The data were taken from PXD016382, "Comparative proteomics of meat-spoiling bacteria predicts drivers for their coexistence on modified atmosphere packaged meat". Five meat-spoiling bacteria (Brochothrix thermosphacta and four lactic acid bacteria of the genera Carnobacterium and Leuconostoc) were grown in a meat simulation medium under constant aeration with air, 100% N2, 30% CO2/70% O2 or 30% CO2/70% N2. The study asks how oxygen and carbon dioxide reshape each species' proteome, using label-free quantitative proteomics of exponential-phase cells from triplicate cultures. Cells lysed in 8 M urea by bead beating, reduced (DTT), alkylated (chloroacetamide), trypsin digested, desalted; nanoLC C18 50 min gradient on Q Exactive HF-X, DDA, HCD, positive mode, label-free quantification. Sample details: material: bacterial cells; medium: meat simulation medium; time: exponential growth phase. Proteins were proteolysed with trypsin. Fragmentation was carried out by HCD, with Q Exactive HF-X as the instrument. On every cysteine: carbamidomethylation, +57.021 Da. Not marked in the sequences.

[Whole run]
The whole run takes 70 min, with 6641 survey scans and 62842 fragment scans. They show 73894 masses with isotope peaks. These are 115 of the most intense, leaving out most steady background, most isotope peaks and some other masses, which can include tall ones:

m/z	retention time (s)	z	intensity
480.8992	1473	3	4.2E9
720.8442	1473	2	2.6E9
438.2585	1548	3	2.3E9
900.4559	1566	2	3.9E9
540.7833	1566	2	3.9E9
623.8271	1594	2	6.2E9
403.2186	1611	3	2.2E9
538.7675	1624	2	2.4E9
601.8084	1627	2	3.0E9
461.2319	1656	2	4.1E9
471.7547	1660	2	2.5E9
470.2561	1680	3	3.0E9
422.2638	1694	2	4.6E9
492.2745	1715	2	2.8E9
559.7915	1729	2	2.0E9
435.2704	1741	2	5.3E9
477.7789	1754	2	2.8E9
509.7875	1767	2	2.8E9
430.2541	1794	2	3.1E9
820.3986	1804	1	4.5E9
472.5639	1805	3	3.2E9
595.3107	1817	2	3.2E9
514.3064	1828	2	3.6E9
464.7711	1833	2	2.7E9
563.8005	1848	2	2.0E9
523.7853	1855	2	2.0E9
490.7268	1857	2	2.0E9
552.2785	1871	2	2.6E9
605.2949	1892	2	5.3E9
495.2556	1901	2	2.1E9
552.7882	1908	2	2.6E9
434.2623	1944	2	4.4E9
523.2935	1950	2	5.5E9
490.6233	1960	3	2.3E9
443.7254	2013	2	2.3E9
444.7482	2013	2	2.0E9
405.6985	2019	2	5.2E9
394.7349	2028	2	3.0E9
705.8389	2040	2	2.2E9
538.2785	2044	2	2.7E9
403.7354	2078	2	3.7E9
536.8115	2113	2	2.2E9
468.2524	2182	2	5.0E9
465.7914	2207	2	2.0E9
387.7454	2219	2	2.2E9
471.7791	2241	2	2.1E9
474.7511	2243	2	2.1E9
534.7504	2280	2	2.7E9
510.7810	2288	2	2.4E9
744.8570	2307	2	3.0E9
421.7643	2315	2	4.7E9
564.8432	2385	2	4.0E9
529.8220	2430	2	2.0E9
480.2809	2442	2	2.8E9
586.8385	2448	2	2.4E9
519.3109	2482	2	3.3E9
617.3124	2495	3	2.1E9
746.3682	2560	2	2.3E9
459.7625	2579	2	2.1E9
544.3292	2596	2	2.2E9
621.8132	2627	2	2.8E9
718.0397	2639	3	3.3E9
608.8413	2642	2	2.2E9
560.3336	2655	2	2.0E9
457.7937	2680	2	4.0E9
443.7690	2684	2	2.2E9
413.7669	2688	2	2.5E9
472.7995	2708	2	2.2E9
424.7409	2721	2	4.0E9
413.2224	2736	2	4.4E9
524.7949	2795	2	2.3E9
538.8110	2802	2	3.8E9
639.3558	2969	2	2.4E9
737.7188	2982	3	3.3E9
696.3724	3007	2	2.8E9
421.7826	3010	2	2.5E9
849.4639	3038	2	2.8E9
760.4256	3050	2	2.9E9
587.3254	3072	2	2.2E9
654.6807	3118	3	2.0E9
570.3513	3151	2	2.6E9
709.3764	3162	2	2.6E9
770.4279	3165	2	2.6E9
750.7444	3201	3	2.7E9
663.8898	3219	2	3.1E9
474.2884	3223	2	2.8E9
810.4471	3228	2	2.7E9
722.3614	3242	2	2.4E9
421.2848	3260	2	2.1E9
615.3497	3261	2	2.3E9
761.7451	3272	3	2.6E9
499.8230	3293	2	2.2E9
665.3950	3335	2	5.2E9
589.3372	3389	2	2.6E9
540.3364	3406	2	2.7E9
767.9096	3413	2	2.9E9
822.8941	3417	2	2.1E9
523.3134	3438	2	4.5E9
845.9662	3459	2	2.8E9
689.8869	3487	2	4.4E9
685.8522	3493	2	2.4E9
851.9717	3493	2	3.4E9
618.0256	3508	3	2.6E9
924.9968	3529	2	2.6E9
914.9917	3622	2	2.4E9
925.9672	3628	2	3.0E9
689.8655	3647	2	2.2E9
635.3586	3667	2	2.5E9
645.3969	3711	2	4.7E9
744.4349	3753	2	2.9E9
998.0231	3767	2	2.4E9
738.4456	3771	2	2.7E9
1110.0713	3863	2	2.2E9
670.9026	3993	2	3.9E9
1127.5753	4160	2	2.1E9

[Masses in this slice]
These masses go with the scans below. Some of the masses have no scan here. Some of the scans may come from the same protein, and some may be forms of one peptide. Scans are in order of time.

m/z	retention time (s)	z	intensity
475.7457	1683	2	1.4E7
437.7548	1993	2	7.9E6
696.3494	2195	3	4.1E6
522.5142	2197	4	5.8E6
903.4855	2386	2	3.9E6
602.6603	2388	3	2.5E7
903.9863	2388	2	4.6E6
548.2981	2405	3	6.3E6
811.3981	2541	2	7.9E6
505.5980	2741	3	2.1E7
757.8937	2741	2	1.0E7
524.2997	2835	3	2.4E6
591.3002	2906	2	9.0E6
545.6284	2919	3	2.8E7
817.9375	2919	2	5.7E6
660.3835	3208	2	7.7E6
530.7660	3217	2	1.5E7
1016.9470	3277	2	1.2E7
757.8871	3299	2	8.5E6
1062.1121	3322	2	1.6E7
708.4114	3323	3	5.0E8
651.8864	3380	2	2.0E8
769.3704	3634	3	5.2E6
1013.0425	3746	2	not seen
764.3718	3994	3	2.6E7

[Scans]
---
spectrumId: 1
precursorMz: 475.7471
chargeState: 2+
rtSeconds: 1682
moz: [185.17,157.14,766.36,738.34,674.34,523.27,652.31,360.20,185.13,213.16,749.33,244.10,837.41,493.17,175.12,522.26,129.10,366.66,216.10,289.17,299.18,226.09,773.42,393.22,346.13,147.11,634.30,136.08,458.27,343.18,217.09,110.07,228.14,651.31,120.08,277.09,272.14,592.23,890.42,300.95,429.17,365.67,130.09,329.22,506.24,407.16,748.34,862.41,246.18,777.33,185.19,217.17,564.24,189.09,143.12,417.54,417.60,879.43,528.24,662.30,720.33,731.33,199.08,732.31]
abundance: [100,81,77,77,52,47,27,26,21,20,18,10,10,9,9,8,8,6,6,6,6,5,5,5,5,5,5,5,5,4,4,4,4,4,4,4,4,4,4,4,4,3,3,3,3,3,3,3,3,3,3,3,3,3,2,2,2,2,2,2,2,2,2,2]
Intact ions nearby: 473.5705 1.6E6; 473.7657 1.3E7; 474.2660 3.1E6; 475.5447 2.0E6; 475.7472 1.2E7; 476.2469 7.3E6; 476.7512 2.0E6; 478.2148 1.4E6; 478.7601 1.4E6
ID: ALNEYANR
Certainty: firm
Assignments:
  136.08 immonium Y
  157.14 a2+
  175.12 y1+
  185.13 b2+
  216.10 int NE-CO
  226.09 int NE-H2O
  228.14 int LN
  244.10 int NE
  272.14 y2-NH3+
  289.17 y2+
  299.18 b3+
  343.18 y3-NH3+
  360.20 y3+
  407.16 int NEY
  506.24 y4-NH3+
  523.27 y4+
  634.30 y5-H2O+
  652.31 y5+
  748.34 y6-H2O+
  749.33 y6-NH3+
  766.36 y6+
  862.41 y7-NH3+

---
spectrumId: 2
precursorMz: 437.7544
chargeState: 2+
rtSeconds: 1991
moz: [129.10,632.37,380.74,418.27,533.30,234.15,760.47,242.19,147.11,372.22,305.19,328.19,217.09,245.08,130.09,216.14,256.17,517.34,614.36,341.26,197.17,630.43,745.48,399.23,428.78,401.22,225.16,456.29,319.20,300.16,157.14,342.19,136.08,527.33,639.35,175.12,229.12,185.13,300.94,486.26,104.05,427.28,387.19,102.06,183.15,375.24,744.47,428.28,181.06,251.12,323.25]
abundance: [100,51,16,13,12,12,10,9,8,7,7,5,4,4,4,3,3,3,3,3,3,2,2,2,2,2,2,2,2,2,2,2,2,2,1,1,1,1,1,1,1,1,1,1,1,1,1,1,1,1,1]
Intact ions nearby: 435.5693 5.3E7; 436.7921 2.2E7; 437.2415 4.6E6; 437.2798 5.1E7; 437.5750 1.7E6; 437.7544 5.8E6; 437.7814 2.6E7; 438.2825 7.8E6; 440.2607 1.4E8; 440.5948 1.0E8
ID: DEIVVATK
Certainty: good
Assignments:
  102.06 immonium E
  129.10 y1-H2O+
  130.09 y1-NH3+
  147.11 y1+
  217.09 a2+
  245.08 b2+
  319.20 y3+
  418.27 y4+
  517.34 y5+
  630.43 y6+

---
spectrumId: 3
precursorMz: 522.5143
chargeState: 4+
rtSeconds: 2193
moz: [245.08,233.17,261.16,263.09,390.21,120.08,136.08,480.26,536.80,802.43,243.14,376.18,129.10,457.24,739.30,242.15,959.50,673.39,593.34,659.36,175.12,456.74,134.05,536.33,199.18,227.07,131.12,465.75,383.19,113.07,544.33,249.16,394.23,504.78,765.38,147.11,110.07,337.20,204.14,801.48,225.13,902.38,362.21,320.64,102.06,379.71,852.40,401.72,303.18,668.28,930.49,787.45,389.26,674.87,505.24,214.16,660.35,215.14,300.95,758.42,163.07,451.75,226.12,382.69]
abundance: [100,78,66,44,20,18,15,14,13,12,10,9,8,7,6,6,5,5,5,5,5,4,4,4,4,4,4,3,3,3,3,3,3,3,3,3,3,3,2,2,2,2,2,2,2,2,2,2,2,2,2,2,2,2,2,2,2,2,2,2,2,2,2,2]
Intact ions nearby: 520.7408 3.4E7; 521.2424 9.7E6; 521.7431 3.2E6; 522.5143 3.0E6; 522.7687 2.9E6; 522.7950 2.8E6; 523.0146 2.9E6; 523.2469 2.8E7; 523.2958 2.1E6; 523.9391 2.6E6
ID: ANHNCAAYLIGDKDQIQR
Certainty: firm
Assignments:
  110.07 immonium H
  136.08 immonium Y
  175.12 y1+
  303.18 y2+
  394.23 y6++
  451.75 y7++
  480.26 y8++
  536.80 y9++
  544.33 y4+
  593.34 y10++
  659.36 y5+
  674.87 y11++
  739.30 b7+
  787.45 y6+
  959.50 y8+

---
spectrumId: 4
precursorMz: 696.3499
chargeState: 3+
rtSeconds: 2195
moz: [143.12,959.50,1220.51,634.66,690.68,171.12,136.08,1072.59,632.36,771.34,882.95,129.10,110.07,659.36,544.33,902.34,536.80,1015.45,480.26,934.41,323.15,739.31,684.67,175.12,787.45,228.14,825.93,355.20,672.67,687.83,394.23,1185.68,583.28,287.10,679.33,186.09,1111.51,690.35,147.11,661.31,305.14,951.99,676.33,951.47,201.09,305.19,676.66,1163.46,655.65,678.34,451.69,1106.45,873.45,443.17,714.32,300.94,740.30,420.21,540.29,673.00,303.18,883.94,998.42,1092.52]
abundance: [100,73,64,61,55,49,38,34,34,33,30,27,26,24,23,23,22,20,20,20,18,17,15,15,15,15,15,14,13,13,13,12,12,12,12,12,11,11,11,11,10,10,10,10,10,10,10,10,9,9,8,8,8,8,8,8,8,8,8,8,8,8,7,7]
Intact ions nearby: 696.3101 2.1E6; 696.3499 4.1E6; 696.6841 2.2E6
The same neutral mass as scan 3, in a different charge state and at about the same time. The peaks in common include scan 3's y2+, y4+, y5+, y6+, y6++, y8+, y8++ and y9++.
ID: ANHNCAAYLIGDKDQIQR
Certainty: firm
Assignments:
  110.07 immonium H
  136.08 immonium Y
  143.12 int IG-CO
  171.12 int IG
  175.12 y1+
  186.09 b2+
  303.18 y2+
  305.14 b3-H2O+
  323.15 b3+
  394.23 y6++
  443.17 b8-NH3++
  451.69 b8++
  480.26 y8++
  536.80 y9++
  544.33 y4+
  634.66 y16+++
  659.36 y5+
  672.67 y17+++
  690.35 parent-H2O+++
  690.68 parent-NH3+++
  739.31 b7+
  787.45 y6+
  825.93 y14++
  882.95 y15++
  883.94 b16-H2O++
  951.47 y16++
  959.50 y8+
  998.42 b9-NH3+
  1015.45 b9+
  1072.59 y9+
  1111.51 b10-NH3+
  1185.68 y10+

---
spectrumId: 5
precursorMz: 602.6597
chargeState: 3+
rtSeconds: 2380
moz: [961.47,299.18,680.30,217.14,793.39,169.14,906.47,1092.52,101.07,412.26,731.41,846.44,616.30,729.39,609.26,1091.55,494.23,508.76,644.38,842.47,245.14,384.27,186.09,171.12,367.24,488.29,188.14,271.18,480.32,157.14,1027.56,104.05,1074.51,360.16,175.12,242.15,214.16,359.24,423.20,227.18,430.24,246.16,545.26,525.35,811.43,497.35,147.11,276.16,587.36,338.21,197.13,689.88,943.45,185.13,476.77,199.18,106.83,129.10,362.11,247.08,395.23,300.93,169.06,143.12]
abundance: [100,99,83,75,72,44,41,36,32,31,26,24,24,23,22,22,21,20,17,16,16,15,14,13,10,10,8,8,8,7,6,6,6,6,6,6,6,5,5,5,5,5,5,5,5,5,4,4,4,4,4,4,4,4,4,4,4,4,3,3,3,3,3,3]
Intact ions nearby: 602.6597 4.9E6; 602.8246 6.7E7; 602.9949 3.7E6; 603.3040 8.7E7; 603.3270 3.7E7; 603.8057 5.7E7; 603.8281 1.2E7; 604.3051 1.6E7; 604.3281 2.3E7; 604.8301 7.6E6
ID: ALNEYANRDEIVVATK
Certainty: good
Assignments:
  129.10 y1-H2O+
  147.11 y1+
  157.14 a2+
  185.13 b2+
  271.18 a3+
  299.18 b3+
  689.88 y12++
  811.43 y14++
Probably mixed in: IMDDSGVEIAR [z=2] - y1+ 175.12, b2+ 245.14, y2+ 246.16, y3+ 359.24, b3+ 360.16, y4+ 488.29, y5+ 587.36, y6+ 644.38, y7+ 731.41, y8+ 846.44, y9+ 961.47, y10+ 1092.52

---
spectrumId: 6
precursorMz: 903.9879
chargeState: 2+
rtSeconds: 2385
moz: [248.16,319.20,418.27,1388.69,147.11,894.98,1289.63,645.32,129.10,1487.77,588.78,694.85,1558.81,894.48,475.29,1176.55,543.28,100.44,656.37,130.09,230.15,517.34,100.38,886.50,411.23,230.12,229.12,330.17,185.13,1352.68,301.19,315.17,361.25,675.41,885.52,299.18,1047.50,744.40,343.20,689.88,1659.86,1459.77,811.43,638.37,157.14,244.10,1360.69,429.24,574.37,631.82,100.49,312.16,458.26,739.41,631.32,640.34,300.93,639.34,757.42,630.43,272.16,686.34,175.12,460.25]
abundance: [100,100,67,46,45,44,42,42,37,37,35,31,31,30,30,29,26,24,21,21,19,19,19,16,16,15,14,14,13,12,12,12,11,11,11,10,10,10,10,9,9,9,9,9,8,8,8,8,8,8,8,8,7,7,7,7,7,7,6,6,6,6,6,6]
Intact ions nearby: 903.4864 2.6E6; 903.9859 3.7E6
ID: ALNEYANRDEIVVATK isolated at M+1
Certainty: firm
Assignments:
  129.10 y1-H2O+
  130.09 y1-NH3+
  147.11 y1+
  157.14 a2+
  185.13 b2+
  230.15 y2-H2O+
  244.10 int NE
  248.16 y2+
  272.16 int VAT
  299.18 b3+
  301.19 y3-H2O+
  319.20 y3+
  418.27 y4+
  429.24 y8-NH3++
  517.34 y5+
  588.78 b10++
  630.43 y6+
  645.32 b11++
  686.34 b12-NH3++
  689.88 y12++
  694.85 b12++
  811.43 y14++
  894.48 parent-H2O++
  894.98 parent-NH3++
  1047.50 b9+
  1176.55 b10+
  1289.63 b11+
  1360.69 a12+
  1388.69 b12+
  1459.77 a13+
  1487.77 b13+
  1558.81 b14+
  1659.86 b15+

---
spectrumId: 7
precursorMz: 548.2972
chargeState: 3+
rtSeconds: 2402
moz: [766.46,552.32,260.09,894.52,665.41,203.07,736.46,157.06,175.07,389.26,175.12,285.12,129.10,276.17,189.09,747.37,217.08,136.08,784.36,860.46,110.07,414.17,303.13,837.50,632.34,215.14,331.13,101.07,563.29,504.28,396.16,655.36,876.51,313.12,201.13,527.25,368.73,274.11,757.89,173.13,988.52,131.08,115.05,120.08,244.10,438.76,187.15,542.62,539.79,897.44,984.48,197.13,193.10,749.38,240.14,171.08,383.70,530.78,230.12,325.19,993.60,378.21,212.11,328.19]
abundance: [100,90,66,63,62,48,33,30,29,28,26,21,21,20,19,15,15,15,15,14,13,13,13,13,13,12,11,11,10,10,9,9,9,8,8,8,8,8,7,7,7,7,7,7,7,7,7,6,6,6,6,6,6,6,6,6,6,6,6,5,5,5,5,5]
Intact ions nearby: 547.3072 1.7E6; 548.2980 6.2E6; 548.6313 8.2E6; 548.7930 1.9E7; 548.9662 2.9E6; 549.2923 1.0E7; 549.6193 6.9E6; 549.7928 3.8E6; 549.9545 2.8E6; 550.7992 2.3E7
ID: KEIFHQLDQSLER
Certainty: good
Assignments:
  101.07 immonium Q
  110.07 immonium H
  120.08 immonium F
  175.12 y1+
  240.14 b2-H2O+
  328.19 b5++
  383.70 b6-NH3++
  504.28 y4+
  542.62 parent-NH3+++
  563.29 y9++
  632.34 y5+
  655.36 b5+
  747.37 y6+
  749.38 y12-NH3++
  757.89 y12++
  860.46 y7+
  988.52 y8+
Probably mixed in: SEGYSEGTVPLHTLR [z=3] - b2+ 217.08, b3+ 274.11, y3+ 389.26, y6+ 736.46, y9+ 993.60

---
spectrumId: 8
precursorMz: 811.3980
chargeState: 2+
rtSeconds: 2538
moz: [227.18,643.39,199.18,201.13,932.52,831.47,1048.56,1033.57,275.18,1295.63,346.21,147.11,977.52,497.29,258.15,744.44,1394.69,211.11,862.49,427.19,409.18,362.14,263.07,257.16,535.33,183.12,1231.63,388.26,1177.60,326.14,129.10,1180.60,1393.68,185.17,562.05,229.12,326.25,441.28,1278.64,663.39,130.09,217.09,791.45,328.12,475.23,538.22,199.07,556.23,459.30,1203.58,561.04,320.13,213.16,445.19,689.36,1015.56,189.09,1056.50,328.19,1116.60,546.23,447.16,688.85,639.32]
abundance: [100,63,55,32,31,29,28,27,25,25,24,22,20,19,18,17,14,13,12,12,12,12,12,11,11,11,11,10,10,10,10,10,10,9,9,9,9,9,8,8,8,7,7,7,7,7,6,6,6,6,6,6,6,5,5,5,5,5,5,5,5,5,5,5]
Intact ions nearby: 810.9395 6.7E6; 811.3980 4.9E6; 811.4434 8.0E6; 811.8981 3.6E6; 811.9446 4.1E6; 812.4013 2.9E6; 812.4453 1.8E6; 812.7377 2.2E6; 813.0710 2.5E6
ID: EVDTEADAQQFIQK
Certainty: firm
Assignments:
  129.10 y1-H2O+
  130.09 y1-NH3+
  147.11 y1+
  201.13 a2+
  211.11 b2-H2O+
  229.12 b2+
  257.16 y2-H2O+
  258.15 y2-NH3+
  275.18 y2+
  326.14 b3-H2O+
  388.26 y3+
  427.19 b4-H2O+
  535.33 y4+
  556.23 b5-H2O+
  663.39 y5+
  791.45 y6+
  862.49 y7+
  977.52 y8+
  1048.56 y9+
  1177.60 y10+
  1278.64 y11+
  1393.68 y12+
  1394.69 y12+ 13C
Probably mixed in: ILVDM[Oxidation]TTSTPSLAQK [z=2] - b2+ 227.18, b3+ 326.25, y3+ 346.21, b4+ 441.28, y4+ 459.30, y6+ 643.39, y7+ 744.44, y8+ 831.47, y9+ 932.52, y11+ 1180.60, y12+ 1295.63

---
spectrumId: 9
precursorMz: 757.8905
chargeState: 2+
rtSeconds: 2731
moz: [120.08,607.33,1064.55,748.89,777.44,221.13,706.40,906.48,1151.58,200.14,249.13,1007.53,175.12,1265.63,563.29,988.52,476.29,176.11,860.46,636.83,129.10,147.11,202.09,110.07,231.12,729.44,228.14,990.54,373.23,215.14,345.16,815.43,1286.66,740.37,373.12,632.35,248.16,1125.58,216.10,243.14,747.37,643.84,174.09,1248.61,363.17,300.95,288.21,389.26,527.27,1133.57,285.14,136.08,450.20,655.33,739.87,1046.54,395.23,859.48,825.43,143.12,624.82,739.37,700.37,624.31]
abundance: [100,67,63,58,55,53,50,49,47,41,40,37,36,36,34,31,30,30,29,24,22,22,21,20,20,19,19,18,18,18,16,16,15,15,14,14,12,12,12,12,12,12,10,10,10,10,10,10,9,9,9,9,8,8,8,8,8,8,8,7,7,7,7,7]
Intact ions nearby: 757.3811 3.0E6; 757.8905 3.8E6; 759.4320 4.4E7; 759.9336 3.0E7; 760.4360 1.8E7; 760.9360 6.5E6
Against scan 7, the neutral mass is about 128.10 Da lighter. Shared peaks include scan 7's y1+, y5+, y6+, y7+, y8+ and y9++. Moved by the same mass: scan 7's b5+ to 527.27 (b4+ here).
ID: EIFHQLDQSLER
Certainty: firm
Assignments:
  110.07 immonium H
  120.08 immonium F
  175.12 y1+
  215.14 a2+
  243.14 b2+
  527.27 b4+
  563.29 y9++
  632.35 y5+
  636.83 y10++
  655.33 b5+
  747.37 y6+
  748.89 parent-H2O++
  860.46 y7+
  988.52 y8+
  1125.58 y9+
Probably mixed in: FTNSGTEAVMSTIR [z=2] - b2+ 249.13, y2+ 288.21, b3+ 363.17, y3+ 389.26, b4+ 450.20, y4+ 476.29, y5+ 607.33, y6+ 706.40, y7+ 777.44, y8+ 906.48, y9+ 1007.53, y10+ 1064.55, y11+ 1151.58, y12+ 1265.63

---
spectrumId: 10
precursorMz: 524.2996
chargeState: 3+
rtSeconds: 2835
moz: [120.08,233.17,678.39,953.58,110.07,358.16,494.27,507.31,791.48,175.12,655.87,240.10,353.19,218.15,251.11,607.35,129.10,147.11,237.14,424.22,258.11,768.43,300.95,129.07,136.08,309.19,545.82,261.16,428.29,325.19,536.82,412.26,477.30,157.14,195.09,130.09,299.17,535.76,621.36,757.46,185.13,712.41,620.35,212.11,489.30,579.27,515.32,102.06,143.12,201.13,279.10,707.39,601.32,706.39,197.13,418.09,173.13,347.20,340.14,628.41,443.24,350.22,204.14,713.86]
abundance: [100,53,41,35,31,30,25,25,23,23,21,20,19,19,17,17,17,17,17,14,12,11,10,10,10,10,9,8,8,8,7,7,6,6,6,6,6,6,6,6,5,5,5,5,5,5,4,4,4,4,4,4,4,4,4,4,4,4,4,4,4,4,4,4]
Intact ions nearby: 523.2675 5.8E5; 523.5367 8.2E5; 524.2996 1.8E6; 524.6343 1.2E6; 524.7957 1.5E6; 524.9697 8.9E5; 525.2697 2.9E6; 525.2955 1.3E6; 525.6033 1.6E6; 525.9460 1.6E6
ID: FIYGHPVEISPLAK
Certainty: firm
Assignments:
  102.06 immonium E
  110.07 immonium H
  120.08 immonium F
  129.10 y1-H2O+
  130.09 y1-NH3+
  136.08 immonium Y
  147.11 y1+
  157.14 int LA-CO
  185.13 int LA
  195.09 int GH
  197.13 int PV
  201.13 y2-NH3+
  218.15 y2+
  233.17 a2+
  261.16 b2+
  358.16 int YGH
  424.22 b3+
  428.29 y4+
  477.30 y9++
  515.32 y5+
  536.82 y10-H2O++
  545.82 y10++
  628.41 y6+
  655.87 y12++
  712.41 y13++
  757.46 y7+
  953.58 y9+

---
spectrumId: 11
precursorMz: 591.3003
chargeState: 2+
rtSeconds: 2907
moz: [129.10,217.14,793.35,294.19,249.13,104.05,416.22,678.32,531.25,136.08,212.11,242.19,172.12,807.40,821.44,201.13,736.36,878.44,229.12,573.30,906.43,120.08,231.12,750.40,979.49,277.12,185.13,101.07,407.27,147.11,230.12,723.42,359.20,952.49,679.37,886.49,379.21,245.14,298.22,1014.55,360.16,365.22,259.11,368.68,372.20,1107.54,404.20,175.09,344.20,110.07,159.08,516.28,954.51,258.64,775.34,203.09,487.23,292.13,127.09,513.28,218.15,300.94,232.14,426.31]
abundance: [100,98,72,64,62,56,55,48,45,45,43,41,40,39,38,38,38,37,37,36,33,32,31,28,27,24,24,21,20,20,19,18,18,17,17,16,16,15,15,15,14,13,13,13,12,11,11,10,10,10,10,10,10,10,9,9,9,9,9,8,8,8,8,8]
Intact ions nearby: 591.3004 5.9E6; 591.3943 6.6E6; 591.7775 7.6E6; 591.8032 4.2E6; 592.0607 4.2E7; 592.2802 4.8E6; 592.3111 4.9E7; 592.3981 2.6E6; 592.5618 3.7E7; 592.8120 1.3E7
ID: ASAMAAWQFAK
Certainty: firm
Assignments:
  101.07 immonium Q
  104.05 immonium M
  120.08 immonium F
  129.10 y1-H2O+
  147.11 y1+
  159.08 b2+
  201.13 y2-NH3+
  212.11 b3-H2O+
  218.15 y2+
  230.12 b3+
  365.22 y3+
  679.37 y5+
  750.40 y6+
  821.44 y7+
  952.49 y8+

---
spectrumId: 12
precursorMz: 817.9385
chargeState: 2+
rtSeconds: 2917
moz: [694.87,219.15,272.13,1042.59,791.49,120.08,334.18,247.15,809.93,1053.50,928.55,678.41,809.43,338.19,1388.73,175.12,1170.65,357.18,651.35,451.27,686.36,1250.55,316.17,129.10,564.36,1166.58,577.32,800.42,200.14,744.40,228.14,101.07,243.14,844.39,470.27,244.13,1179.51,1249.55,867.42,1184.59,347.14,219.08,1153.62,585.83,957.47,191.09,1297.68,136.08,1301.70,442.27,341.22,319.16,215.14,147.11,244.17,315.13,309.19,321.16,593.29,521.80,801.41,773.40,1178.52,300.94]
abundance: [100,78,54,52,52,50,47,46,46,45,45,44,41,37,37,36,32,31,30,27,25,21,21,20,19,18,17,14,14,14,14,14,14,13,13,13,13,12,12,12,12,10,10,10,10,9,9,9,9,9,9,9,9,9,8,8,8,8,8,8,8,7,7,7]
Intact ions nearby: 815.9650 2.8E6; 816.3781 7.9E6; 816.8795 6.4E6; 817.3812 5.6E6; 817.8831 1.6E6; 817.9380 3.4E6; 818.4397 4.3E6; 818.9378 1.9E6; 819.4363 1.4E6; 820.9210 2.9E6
ID: FVSMQNHLNLLYR
Certainty: firm
Assignments:
  101.07 immonium Q
  120.08 immonium F
  136.08 immonium Y
  175.12 y1+
  191.09 int SM-CO
  200.14 int LN-CO
  219.08 int SM
  219.15 a2+
  228.14 int LN
  247.15 b2+
  316.17 b3-H2O+
  321.16 y2-NH3+
  334.18 b3+
  338.19 y2+
  341.22 int LNL
  347.14 int SMQ
  451.27 y3+
  521.80 y8++
  564.36 y4+
  585.83 y9++
  593.29 b5+
  651.35 y10++
  678.41 y5+
  686.36 y11-NH3++
  694.87 y11++
  744.40 y12++
  791.49 y6+
  809.43 parent-NH3++
  809.93 parent-NH3++ 13C
  844.39 b7+
  928.55 y7+
  957.47 b8+
  1042.59 y8+
  1053.50 b9-H2O+
  1153.62 y9-NH3+
  1170.65 y9+
  1297.68 b11+
  1301.70 y10+
  1388.73 y11+

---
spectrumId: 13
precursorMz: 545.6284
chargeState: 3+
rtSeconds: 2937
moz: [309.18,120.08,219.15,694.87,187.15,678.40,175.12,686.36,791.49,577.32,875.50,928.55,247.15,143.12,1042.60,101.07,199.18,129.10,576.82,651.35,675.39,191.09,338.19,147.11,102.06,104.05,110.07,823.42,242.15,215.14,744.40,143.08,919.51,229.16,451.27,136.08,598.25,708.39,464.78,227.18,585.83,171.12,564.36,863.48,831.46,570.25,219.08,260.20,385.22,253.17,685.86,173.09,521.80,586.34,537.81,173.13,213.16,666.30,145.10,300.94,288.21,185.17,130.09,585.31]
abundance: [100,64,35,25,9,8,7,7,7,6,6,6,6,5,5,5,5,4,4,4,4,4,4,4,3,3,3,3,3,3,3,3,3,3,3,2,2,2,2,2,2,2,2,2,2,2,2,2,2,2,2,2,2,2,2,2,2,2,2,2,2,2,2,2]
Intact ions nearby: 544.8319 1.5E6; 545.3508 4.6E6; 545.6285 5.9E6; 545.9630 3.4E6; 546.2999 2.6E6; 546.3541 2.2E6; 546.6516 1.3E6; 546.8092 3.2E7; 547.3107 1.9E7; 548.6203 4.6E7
The same neutral mass as scan 12, at another charge and at about the same time. Recurring here: that scan's y6+, y7+, y8+, y8++, y9++, y10++, y11++ and y12++.
ID: FVSMQNHLNLLYR
Certainty: firm
Assignments:
  101.07 immonium Q
  104.05 immonium M
  110.07 immonium H
  120.08 immonium F
  136.08 immonium Y
  175.12 y1+
  191.09 int SM-CO
  199.18 int LL-CO
  219.08 int SM
  219.15 a2+
  227.18 int LL
  247.15 b2+
  338.19 y2+
  451.27 y3+
  464.78 y7++
  521.80 y8++
  564.36 y4+
  577.32 y9-NH3++
  585.83 y9++
  651.35 y10++
  678.40 y5+
  685.86 y11-H2O++
  686.36 y11-NH3++
  694.87 y11++
  744.40 y12++
  791.49 y6+
  928.55 y7+
  1042.60 y8+

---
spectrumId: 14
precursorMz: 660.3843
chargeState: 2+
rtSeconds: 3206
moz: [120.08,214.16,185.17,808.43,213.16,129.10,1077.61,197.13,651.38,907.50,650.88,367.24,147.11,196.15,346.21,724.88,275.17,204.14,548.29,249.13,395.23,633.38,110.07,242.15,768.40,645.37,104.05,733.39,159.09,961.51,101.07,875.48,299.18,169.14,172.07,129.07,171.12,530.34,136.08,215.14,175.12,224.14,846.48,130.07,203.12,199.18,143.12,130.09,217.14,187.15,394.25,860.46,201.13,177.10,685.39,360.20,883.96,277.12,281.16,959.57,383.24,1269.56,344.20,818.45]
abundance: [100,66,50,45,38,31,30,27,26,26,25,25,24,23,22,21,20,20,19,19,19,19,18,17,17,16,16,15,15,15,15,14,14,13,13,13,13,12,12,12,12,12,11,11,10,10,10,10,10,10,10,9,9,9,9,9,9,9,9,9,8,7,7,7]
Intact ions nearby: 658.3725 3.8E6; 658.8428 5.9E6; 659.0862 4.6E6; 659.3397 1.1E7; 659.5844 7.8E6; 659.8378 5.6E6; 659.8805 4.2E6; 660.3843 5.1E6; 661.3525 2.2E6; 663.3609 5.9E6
ID: LVM[Oxidation]LLTDASAIR isolated at M+1
Certainty: fair
Assignments:
  104.05 immonium M
  175.12 y1+
  185.17 a2+
  213.16 b2+
  360.20 b3+
  650.88 parent-H2O++
  651.38 parent-NH3++
  733.39 y7+
  846.48 y8+
  959.57 y9+

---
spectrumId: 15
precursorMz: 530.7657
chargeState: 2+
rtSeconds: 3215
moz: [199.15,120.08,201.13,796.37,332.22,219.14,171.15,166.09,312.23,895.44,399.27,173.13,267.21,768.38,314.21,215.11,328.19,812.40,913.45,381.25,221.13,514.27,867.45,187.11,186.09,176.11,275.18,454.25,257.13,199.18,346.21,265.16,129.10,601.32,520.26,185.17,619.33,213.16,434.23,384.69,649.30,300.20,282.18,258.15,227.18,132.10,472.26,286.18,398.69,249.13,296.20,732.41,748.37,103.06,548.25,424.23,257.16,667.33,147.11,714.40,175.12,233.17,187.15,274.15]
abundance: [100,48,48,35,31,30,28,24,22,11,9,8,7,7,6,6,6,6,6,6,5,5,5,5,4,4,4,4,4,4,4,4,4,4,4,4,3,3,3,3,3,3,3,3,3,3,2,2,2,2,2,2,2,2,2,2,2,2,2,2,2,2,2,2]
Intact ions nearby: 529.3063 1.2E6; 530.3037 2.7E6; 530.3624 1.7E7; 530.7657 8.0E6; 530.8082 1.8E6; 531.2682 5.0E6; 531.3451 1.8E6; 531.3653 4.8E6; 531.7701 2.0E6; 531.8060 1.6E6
ID: FTDRFEVF
Certainty: firm
Assignments:
  120.08 immonium F
  166.09 y1+
  221.13 a2+
  249.13 b2+
  265.16 y2+
  398.69 b6++
  520.26 b4+
  548.25 int DRFE
  667.33 b5+
  768.38 a6+
  796.37 b6+
  812.40 y6+
  867.45 a7+
  895.44 b7+
  913.45 y7+

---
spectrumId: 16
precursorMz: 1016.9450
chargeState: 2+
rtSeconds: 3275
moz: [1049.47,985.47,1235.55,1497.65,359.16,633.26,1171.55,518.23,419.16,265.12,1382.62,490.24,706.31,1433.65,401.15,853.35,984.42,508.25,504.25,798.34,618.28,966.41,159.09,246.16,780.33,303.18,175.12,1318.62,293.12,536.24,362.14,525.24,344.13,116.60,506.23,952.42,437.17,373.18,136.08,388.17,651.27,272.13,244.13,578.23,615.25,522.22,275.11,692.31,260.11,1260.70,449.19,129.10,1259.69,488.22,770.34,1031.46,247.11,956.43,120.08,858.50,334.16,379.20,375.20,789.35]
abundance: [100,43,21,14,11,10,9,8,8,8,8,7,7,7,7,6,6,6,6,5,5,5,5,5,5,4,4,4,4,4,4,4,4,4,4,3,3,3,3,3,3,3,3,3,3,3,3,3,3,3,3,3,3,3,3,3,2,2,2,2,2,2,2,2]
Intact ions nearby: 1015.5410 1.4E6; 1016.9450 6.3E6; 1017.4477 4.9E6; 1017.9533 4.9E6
ID: EYSGVDFWPVM[Oxidation]SDEEAR
Certainty: firm
Assignments:
  120.08 immonium F
  136.08 immonium Y
  159.09 immonium W
  175.12 y1+
  244.13 int SGV
  246.16 y2+
  265.12 a2+
  272.13 int GVD
  275.11 b2-H2O+
  293.12 b2+
  334.16 int FW
  359.16 int SGVD
  362.14 b3-H2O+
  375.20 y3+
  419.16 b4-H2O+
  437.17 b4+
  449.19 int DFW
  504.25 y4+
  508.25 a5+
  518.23 b5-H2O+
  525.24 y9++
  536.24 b5+
  618.28 y10++
  633.26 b6-H2O+
  651.27 b6+
  706.31 y6+
  770.34 a7+
  780.33 b7-H2O+
  789.35 y7-CH4SO+
  798.34 b7+
  853.35 y7+
  952.42 y8+
  956.43 a8+
  966.41 b8-H2O+
  984.42 b8+
  985.47 y9-CH4SO+
  1031.46 y9-H2O+
  1049.47 y9+
  1171.55 y10-CH4SO+
  1235.55 y10+
  1318.62 y11-CH4SO+
  1382.62 y11+
  1433.65 y12-CH4SO+
  1497.65 y12+

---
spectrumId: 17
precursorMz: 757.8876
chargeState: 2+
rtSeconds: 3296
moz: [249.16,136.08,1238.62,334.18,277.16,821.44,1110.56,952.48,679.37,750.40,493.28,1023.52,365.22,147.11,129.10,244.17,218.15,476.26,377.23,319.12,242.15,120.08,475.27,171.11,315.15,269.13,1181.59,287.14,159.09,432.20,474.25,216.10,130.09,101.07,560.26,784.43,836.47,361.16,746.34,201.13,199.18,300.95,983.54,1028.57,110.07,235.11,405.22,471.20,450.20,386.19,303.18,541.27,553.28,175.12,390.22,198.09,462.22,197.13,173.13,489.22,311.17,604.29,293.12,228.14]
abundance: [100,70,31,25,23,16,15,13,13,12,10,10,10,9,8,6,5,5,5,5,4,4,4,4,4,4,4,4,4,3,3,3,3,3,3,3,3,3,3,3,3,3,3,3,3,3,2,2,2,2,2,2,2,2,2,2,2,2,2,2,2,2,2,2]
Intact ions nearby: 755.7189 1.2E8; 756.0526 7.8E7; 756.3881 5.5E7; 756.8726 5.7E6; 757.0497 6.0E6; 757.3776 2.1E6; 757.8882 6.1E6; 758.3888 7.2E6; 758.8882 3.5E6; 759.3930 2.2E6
Relative to scan 11, this peptide measures about 333.17 Da heavier. Recurring here: scan 11's y1+, y2+, y3+, y5+, y6+, y7+ and y8+.
ID: YIGASAMAAWQFAK
Certainty: firm
Assignments:
  101.07 immonium Q
  120.08 immonium F
  129.10 y1-H2O+
  130.09 y1-NH3+
  136.08 immonium Y
  147.11 y1+
  159.09 immonium W
  171.11 int IG
  198.09 int GAS-H2O
  201.13 y2-NH3+
  216.10 int GAS
  218.15 y2+
  242.15 int IGA
  249.16 a2+
  277.16 b2+
  287.14 int GASA
  315.15 int WQ
  334.18 b3+
  361.16 int ASAM
  365.22 y3+
  377.23 a4+
  386.19 int AWQ
  405.22 b4+
  462.22 int WQF
  474.25 b5-H2O+
  475.27 y4-H2O+
  476.26 y4-NH3+
  493.28 y4+
  679.37 y5+
  750.40 y6+
  821.44 y7+
  952.48 y8+
  1023.52 y9+
  1110.56 y10+
  1181.59 y11+
  1238.62 y12+

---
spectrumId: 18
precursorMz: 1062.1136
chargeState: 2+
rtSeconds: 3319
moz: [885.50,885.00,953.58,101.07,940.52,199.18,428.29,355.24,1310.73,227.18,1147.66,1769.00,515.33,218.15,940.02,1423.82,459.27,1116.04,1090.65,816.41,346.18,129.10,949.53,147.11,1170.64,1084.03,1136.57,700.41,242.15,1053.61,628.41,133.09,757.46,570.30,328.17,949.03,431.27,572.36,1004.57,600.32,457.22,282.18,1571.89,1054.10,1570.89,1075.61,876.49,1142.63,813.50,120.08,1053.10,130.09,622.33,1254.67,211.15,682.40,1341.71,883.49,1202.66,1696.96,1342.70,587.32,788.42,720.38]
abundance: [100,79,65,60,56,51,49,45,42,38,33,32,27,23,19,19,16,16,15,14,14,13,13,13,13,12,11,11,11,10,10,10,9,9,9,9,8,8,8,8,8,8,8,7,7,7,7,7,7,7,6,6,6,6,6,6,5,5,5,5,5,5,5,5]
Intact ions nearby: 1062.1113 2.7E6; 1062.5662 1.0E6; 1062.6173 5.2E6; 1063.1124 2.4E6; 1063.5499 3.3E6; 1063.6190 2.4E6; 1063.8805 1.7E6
Compared with scan 10, this peptide measures about 552.34 Da heavier. Recurring here: scan 10's y1+, y2+, y4+, y5+, y6+, y7+ and y9+. Moved by the same mass: that scan's b2+ to 813.50 (b7+ here).
ID: LIQPTFIYGHPVEISPLAK
Certainty: firm
Assignments:
  101.07 immonium Q
  120.08 immonium F
  129.10 y1-H2O+
  130.09 y1-NH3+
  147.11 y1+
  199.18 a2+
  211.15 int PL
  218.15 y2+
  227.18 b2+
  242.15 int IQ
  282.18 int PLA
  328.17 int PTF-H2O
  346.18 int PTF
  355.24 b3+
  428.29 y4+
  459.27 int PTFI
  515.33 y5+
  622.33 int PTFIY
  628.41 y6+
  682.40 b6-H2O+
  700.41 b6+
  757.46 y7+
  813.50 b7+
  876.49 y16-NH3++
  885.00 y16++
  885.50 y16++ 13C
  940.02 y17-H2O++
  940.52 y17-NH3++
  949.03 y17++
  949.53 y17++ 13C
  953.58 y9+
  1053.10 parent-H2O++
  1090.65 y10+
  1147.66 y11+
  1170.64 b10+
  1310.73 y12+
  1423.82 y13+
  1570.89 y14+
  1571.89 y14+ 13C
  1769.00 y16+

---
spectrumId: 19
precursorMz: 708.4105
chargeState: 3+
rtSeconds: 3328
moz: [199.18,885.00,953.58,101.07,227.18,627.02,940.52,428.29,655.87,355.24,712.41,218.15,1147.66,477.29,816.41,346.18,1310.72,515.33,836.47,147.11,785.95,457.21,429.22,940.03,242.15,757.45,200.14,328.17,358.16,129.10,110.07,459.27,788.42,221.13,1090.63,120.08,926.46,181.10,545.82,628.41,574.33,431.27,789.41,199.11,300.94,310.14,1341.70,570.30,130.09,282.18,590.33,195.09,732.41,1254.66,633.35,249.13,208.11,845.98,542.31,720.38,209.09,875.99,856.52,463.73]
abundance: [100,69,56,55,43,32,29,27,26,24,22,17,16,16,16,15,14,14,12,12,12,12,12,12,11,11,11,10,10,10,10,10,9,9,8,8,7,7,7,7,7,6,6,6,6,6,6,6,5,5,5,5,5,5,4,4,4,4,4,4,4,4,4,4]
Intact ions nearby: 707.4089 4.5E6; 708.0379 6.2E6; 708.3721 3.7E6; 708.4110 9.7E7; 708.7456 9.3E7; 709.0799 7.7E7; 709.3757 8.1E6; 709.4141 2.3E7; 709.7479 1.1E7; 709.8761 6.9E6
The same neutral mass as scan 18, at another charge and at about the same time. The peaks in common include that scan's y5+, y6+, y7+, y9+, y10+, y11+, y12+ and y16++.
ID: LIQPTFIYGHPVEISPLAK
Certainty: firm
Assignments:
  101.07 immonium Q
  110.07 immonium H
  120.08 immonium F
  129.10 y1-H2O+
  130.09 y1-NH3+
  147.11 y1+
  181.10 int PT-H2O
  195.09 int GH
  199.11 int PT
  199.18 a2+
  200.14 y2-H2O+
  218.15 y2+
  221.13 int TF-CO
  227.18 b2+
  242.15 int IQ
  249.13 int TF
  282.18 int PLA
  328.17 int PTF-H2O
  346.18 int PTF
  355.24 b3+
  358.16 int YGH
  428.29 y4+
  459.27 int PTFI
  477.29 y9++
  515.33 y5+
  545.82 y10++
  574.33 y11++
  590.33 y16+++
  628.41 y6+
  655.87 y12++
  712.41 y13++
  757.45 y7+
  785.95 y14++
  836.47 y15++
  856.52 y8+
  875.99 y16-H2O++
  885.00 y16++
  940.03 y17-H2O++
  940.52 y17-NH3++
  953.58 y9+
  1090.63 y10+
  1147.66 y11+
  1310.72 y12+

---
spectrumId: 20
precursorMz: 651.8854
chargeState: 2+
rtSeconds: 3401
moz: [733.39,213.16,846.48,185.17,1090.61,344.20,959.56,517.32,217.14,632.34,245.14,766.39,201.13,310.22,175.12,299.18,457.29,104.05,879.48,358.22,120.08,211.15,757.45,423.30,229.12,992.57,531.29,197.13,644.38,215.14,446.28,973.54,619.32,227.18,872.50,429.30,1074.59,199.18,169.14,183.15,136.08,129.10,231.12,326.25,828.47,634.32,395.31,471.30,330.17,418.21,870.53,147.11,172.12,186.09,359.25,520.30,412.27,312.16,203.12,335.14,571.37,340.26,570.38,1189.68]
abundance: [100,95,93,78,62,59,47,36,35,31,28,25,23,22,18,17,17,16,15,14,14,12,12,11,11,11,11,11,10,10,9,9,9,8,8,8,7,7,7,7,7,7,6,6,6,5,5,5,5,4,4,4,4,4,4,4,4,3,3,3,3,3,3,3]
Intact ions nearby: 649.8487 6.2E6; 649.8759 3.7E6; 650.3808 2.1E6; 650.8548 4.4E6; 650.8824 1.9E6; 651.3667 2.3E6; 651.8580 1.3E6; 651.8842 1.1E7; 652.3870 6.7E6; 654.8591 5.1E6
ID: LVMLLTDASAIR
Certainty: firm
Assignments:
  104.05 immonium M
  175.12 y1+
  185.17 a2+
  197.13 int LT-H2O
  199.18 int LL-CO
  203.12 int VM-CO
  213.16 b2+
  215.14 int LT
  217.14 int ML-CO
  227.18 int LL
  231.12 int VM
  245.14 int ML
  312.16 int LTD-H2O
  330.17 int LTD
  344.20 b3+
  358.22 int MLL
  359.25 y3+
  429.30 a4+
  446.28 y4+
  457.29 b4+
  517.32 y5+
  570.38 b5+
  632.34 y6+
  733.39 y7+
  828.47 y8-H2O+
  846.48 y8+
  959.56 y9+
  1090.61 y10+
  1189.68 y11+

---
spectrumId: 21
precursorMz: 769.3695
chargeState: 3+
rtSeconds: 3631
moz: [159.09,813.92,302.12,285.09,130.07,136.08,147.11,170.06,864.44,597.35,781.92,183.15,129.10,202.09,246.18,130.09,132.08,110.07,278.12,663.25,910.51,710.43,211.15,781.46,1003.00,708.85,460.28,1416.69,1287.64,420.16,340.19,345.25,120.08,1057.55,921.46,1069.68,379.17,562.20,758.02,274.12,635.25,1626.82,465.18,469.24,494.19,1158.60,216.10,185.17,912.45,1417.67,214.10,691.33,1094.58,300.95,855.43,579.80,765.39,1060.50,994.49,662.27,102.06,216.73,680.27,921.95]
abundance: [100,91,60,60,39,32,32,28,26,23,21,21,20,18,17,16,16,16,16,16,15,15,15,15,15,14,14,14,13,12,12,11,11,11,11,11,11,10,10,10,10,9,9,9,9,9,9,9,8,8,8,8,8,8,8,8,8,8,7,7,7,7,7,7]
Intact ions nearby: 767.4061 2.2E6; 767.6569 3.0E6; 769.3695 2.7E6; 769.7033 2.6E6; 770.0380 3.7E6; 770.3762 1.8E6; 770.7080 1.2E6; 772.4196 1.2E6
ID: WDYNTPIEETM[Oxidation]EALHDVVK
Certainty: firm
Assignments:
  102.06 immonium E
  110.07 immonium H
  129.10 y1-H2O+
  130.09 y1-NH3+
  136.08 immonium Y
  147.11 y1+
  159.09 immonium W
  183.15 int PI-CO
  211.15 int PI
  216.10 int NT
  246.18 y2+
  274.12 a2+
  278.12 int YN
  302.12 b2+
  340.19 int PIE
  345.25 y3+
  379.17 int YNT
  460.28 y4+
  465.18 b3+
  469.24 int PIEE
  494.19 int DYNT
  562.20 b4-NH3+
  579.80 y10++
  597.35 y5+
  662.27 b5-H2O+
  663.25 b5-NH3+
  680.27 b5+
  708.85 y12++
  710.43 y6+
  765.39 y13++
  781.46 y7+
  781.92 y14-CH4SO++
  813.92 y14++
  855.43 y15-H2O++
  864.44 y15++
  910.51 y8+
  912.45 y16-H2O++
  921.46 y16++
  994.49 y17-NH3++
  1003.00 y17++
  1057.55 y9+
  1060.50 y18++
  1158.60 y10+
  1287.64 y11+
  1416.69 y12+
  1626.82 y14+

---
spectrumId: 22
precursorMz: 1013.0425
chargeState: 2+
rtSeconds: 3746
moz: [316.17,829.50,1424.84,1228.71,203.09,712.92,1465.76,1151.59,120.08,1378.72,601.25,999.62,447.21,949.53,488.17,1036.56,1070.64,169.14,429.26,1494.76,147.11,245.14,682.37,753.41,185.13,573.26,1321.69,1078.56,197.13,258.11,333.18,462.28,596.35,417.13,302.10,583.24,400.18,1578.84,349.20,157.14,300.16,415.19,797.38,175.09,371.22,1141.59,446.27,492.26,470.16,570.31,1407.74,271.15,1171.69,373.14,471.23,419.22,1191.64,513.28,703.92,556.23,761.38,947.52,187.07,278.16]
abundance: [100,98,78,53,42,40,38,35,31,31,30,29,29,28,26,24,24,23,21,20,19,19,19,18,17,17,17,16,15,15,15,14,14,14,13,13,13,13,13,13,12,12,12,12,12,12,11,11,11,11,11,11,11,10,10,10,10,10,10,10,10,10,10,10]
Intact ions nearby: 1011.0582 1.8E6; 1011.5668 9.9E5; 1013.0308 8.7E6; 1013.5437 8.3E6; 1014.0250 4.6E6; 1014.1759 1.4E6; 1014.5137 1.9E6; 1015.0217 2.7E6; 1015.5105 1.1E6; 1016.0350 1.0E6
ID: ALDDGEPVGTAGIPMLEVLK
Certainty: good
Assignments:
  147.11 y1+
  157.14 a2+
  185.13 b2+
  300.16 b3+
  302.10 int DGE
  415.19 b4+
  417.13 int DDGE
  570.31 int PMLEV
  573.26 a6+
  583.24 b6-H2O+
  601.25 b6+
  703.92 y14-H2O++
  712.92 y14++
  797.38 b8+
  829.50 y7+
  1070.64 y10+
  1171.69 y11+
  1228.71 y12+
  1424.84 y14+
Probably mixed in: TASGTISSEIMEATTVIGEK [z=2] - y3+ 333.18, y4+ 446.27, y9+ 947.52, y10+ 1078.56, y11+ 1191.64, y14+ 1494.76

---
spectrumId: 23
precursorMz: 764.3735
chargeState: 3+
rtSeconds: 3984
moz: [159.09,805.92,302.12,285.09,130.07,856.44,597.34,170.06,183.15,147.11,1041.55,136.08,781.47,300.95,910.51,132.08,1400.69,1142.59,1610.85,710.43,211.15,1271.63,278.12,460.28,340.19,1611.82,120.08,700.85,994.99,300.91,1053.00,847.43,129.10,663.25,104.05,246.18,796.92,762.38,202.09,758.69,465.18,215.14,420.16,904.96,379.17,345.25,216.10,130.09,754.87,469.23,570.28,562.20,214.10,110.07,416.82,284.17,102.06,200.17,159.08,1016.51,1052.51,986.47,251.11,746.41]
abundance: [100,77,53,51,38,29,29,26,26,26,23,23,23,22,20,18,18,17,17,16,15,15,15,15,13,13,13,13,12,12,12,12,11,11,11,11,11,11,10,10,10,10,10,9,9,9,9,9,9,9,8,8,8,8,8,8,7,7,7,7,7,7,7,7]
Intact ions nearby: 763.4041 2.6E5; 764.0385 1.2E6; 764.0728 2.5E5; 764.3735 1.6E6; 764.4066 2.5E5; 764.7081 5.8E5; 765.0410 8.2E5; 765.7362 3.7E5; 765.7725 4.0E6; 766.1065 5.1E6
ID: WDYNTPIEETMEALHDVVK isolated at M+1
Certainty: firm
Assignments:
  102.06 immonium E
  104.05 immonium M
  110.07 immonium H
  129.10 y1-H2O+
  130.09 y1-NH3+
  136.08 immonium Y
  147.11 y1+
  159.09 immonium W
  183.15 int PI-CO
  211.15 int PI
  216.10 int NT
  246.18 y2+
  278.12 int YN
  302.12 b2+
  340.19 int PIE
  345.25 y3+
  379.17 int YNT
  460.28 y4+
  465.18 b3+
  469.23 int PIEE
  562.20 b4-NH3+
  570.28 int PIEET
  597.34 y5+
  663.25 b5-NH3+
  700.85 y12++
  710.43 y6+
  781.47 y7+
  796.92 y14-H2O++
  805.92 y14++
  847.43 y15-H2O++
  856.44 y15++
  904.96 y16-NH3++
  910.51 y8+
  986.47 y17-NH3++
  994.99 y17++
  1041.55 y9+
  1052.51 y18++
  1142.59 y10+
  1271.63 y11+
  1400.69 y12+

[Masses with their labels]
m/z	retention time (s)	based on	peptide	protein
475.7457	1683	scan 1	ALNEYANR	Aldo/keto reductase (A0AAW9K0N8)
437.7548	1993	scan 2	DEIVVATK	Aldo/keto reductase (A0AAW9K0N8)
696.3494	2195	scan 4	ANHNCAAYLIGDKDQIQR	YigZ family protein (A0AAW9K1X8)
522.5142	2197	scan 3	ANHNCAAYLIGDKDQIQR	YigZ family protein (A0AAW9K1X8)
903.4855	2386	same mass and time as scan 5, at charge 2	ALNEYANRDEIVVATK	Aldo/keto reductase (A0AAW9K0N8)
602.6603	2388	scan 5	ALNEYANRDEIVVATK	Aldo/keto reductase (A0AAW9K0N8)
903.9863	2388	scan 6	ALNEYANRDEIVVATK isolated at M+1	Aldo/keto reductase (A0AAW9K0N8)
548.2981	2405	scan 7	KEIFHQLDQSLER	Aldo/keto reductase (A0AAW9K0N8)
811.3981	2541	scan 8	EVDTEADAQQFIQK	YigZ family protein (A0AAW9K1X8)
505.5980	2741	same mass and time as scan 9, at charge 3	EIFHQLDQSLER	Aldo/keto reductase (A0AAW9K0N8)
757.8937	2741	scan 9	EIFHQLDQSLER	Aldo/keto reductase (A0AAW9K0N8)
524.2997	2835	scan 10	FIYGHPVEISPLAK	lysS
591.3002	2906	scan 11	ASAMAAWQFAK	Aldo/keto reductase (A0AAW9K0N8)
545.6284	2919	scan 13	FVSMQNHLNLLYR	Aldo/keto reductase (A0AAW9K0N8)
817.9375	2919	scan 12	FVSMQNHLNLLYR	Aldo/keto reductase (A0AAW9K0N8)
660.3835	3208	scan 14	LVM[Oxidation]LLTDASAIR isolated at M+1 (uncertain)	lysS, if the peptide is right
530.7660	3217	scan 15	FTDRFEVF	lysS
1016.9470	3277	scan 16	EYSGVDFWPVM[Oxidation]SDEEAR	lysS
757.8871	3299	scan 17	YIGASAMAAWQFAK	Aldo/keto reductase (A0AAW9K0N8)
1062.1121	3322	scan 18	LIQPTFIYGHPVEISPLAK	lysS
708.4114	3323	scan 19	LIQPTFIYGHPVEISPLAK	lysS
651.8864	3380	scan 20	LVMLLTDASAIR	lysS
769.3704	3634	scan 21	WDYNTPIEETM[Oxidation]EALHDVVK	Aldo/keto reductase (A0AAW9K0N8)
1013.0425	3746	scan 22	ALDDGEPVGTAGIPMLEVLK	YigZ family protein (A0AAW9K1X8)
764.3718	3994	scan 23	WDYNTPIEETMEALHDVVK isolated at M+1	Aldo/keto reductase (A0AAW9K0N8)

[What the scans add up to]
- Scans 1, 2, 5, 6, 7, 9, 11, 12, 13, 17, 21 and 23: 9 peptides of Aldo/keto reductase (RAK27_17300, A0AAW9K0N8). These scans cover residues 73-88, 105-117, 131-149, 155-168 and 181-193 of its 326 residues.
- Scans 3, 4, 8 and 22: 3 peptides of YigZ family protein (RAK27_08940, A0AAW9K1X8). These scans cover residues 31-44 and 52-89 of its 216 residues.
- Scans 10, 15, 16, 18, 19 and 20: 5 peptides of Lysine--tRNA ligase (lysS, A0AAW9K339). These scans cover residues 331-347, 379-397, 405-412 and 477-488 of its 499 residues. Scan 14 may belong here too.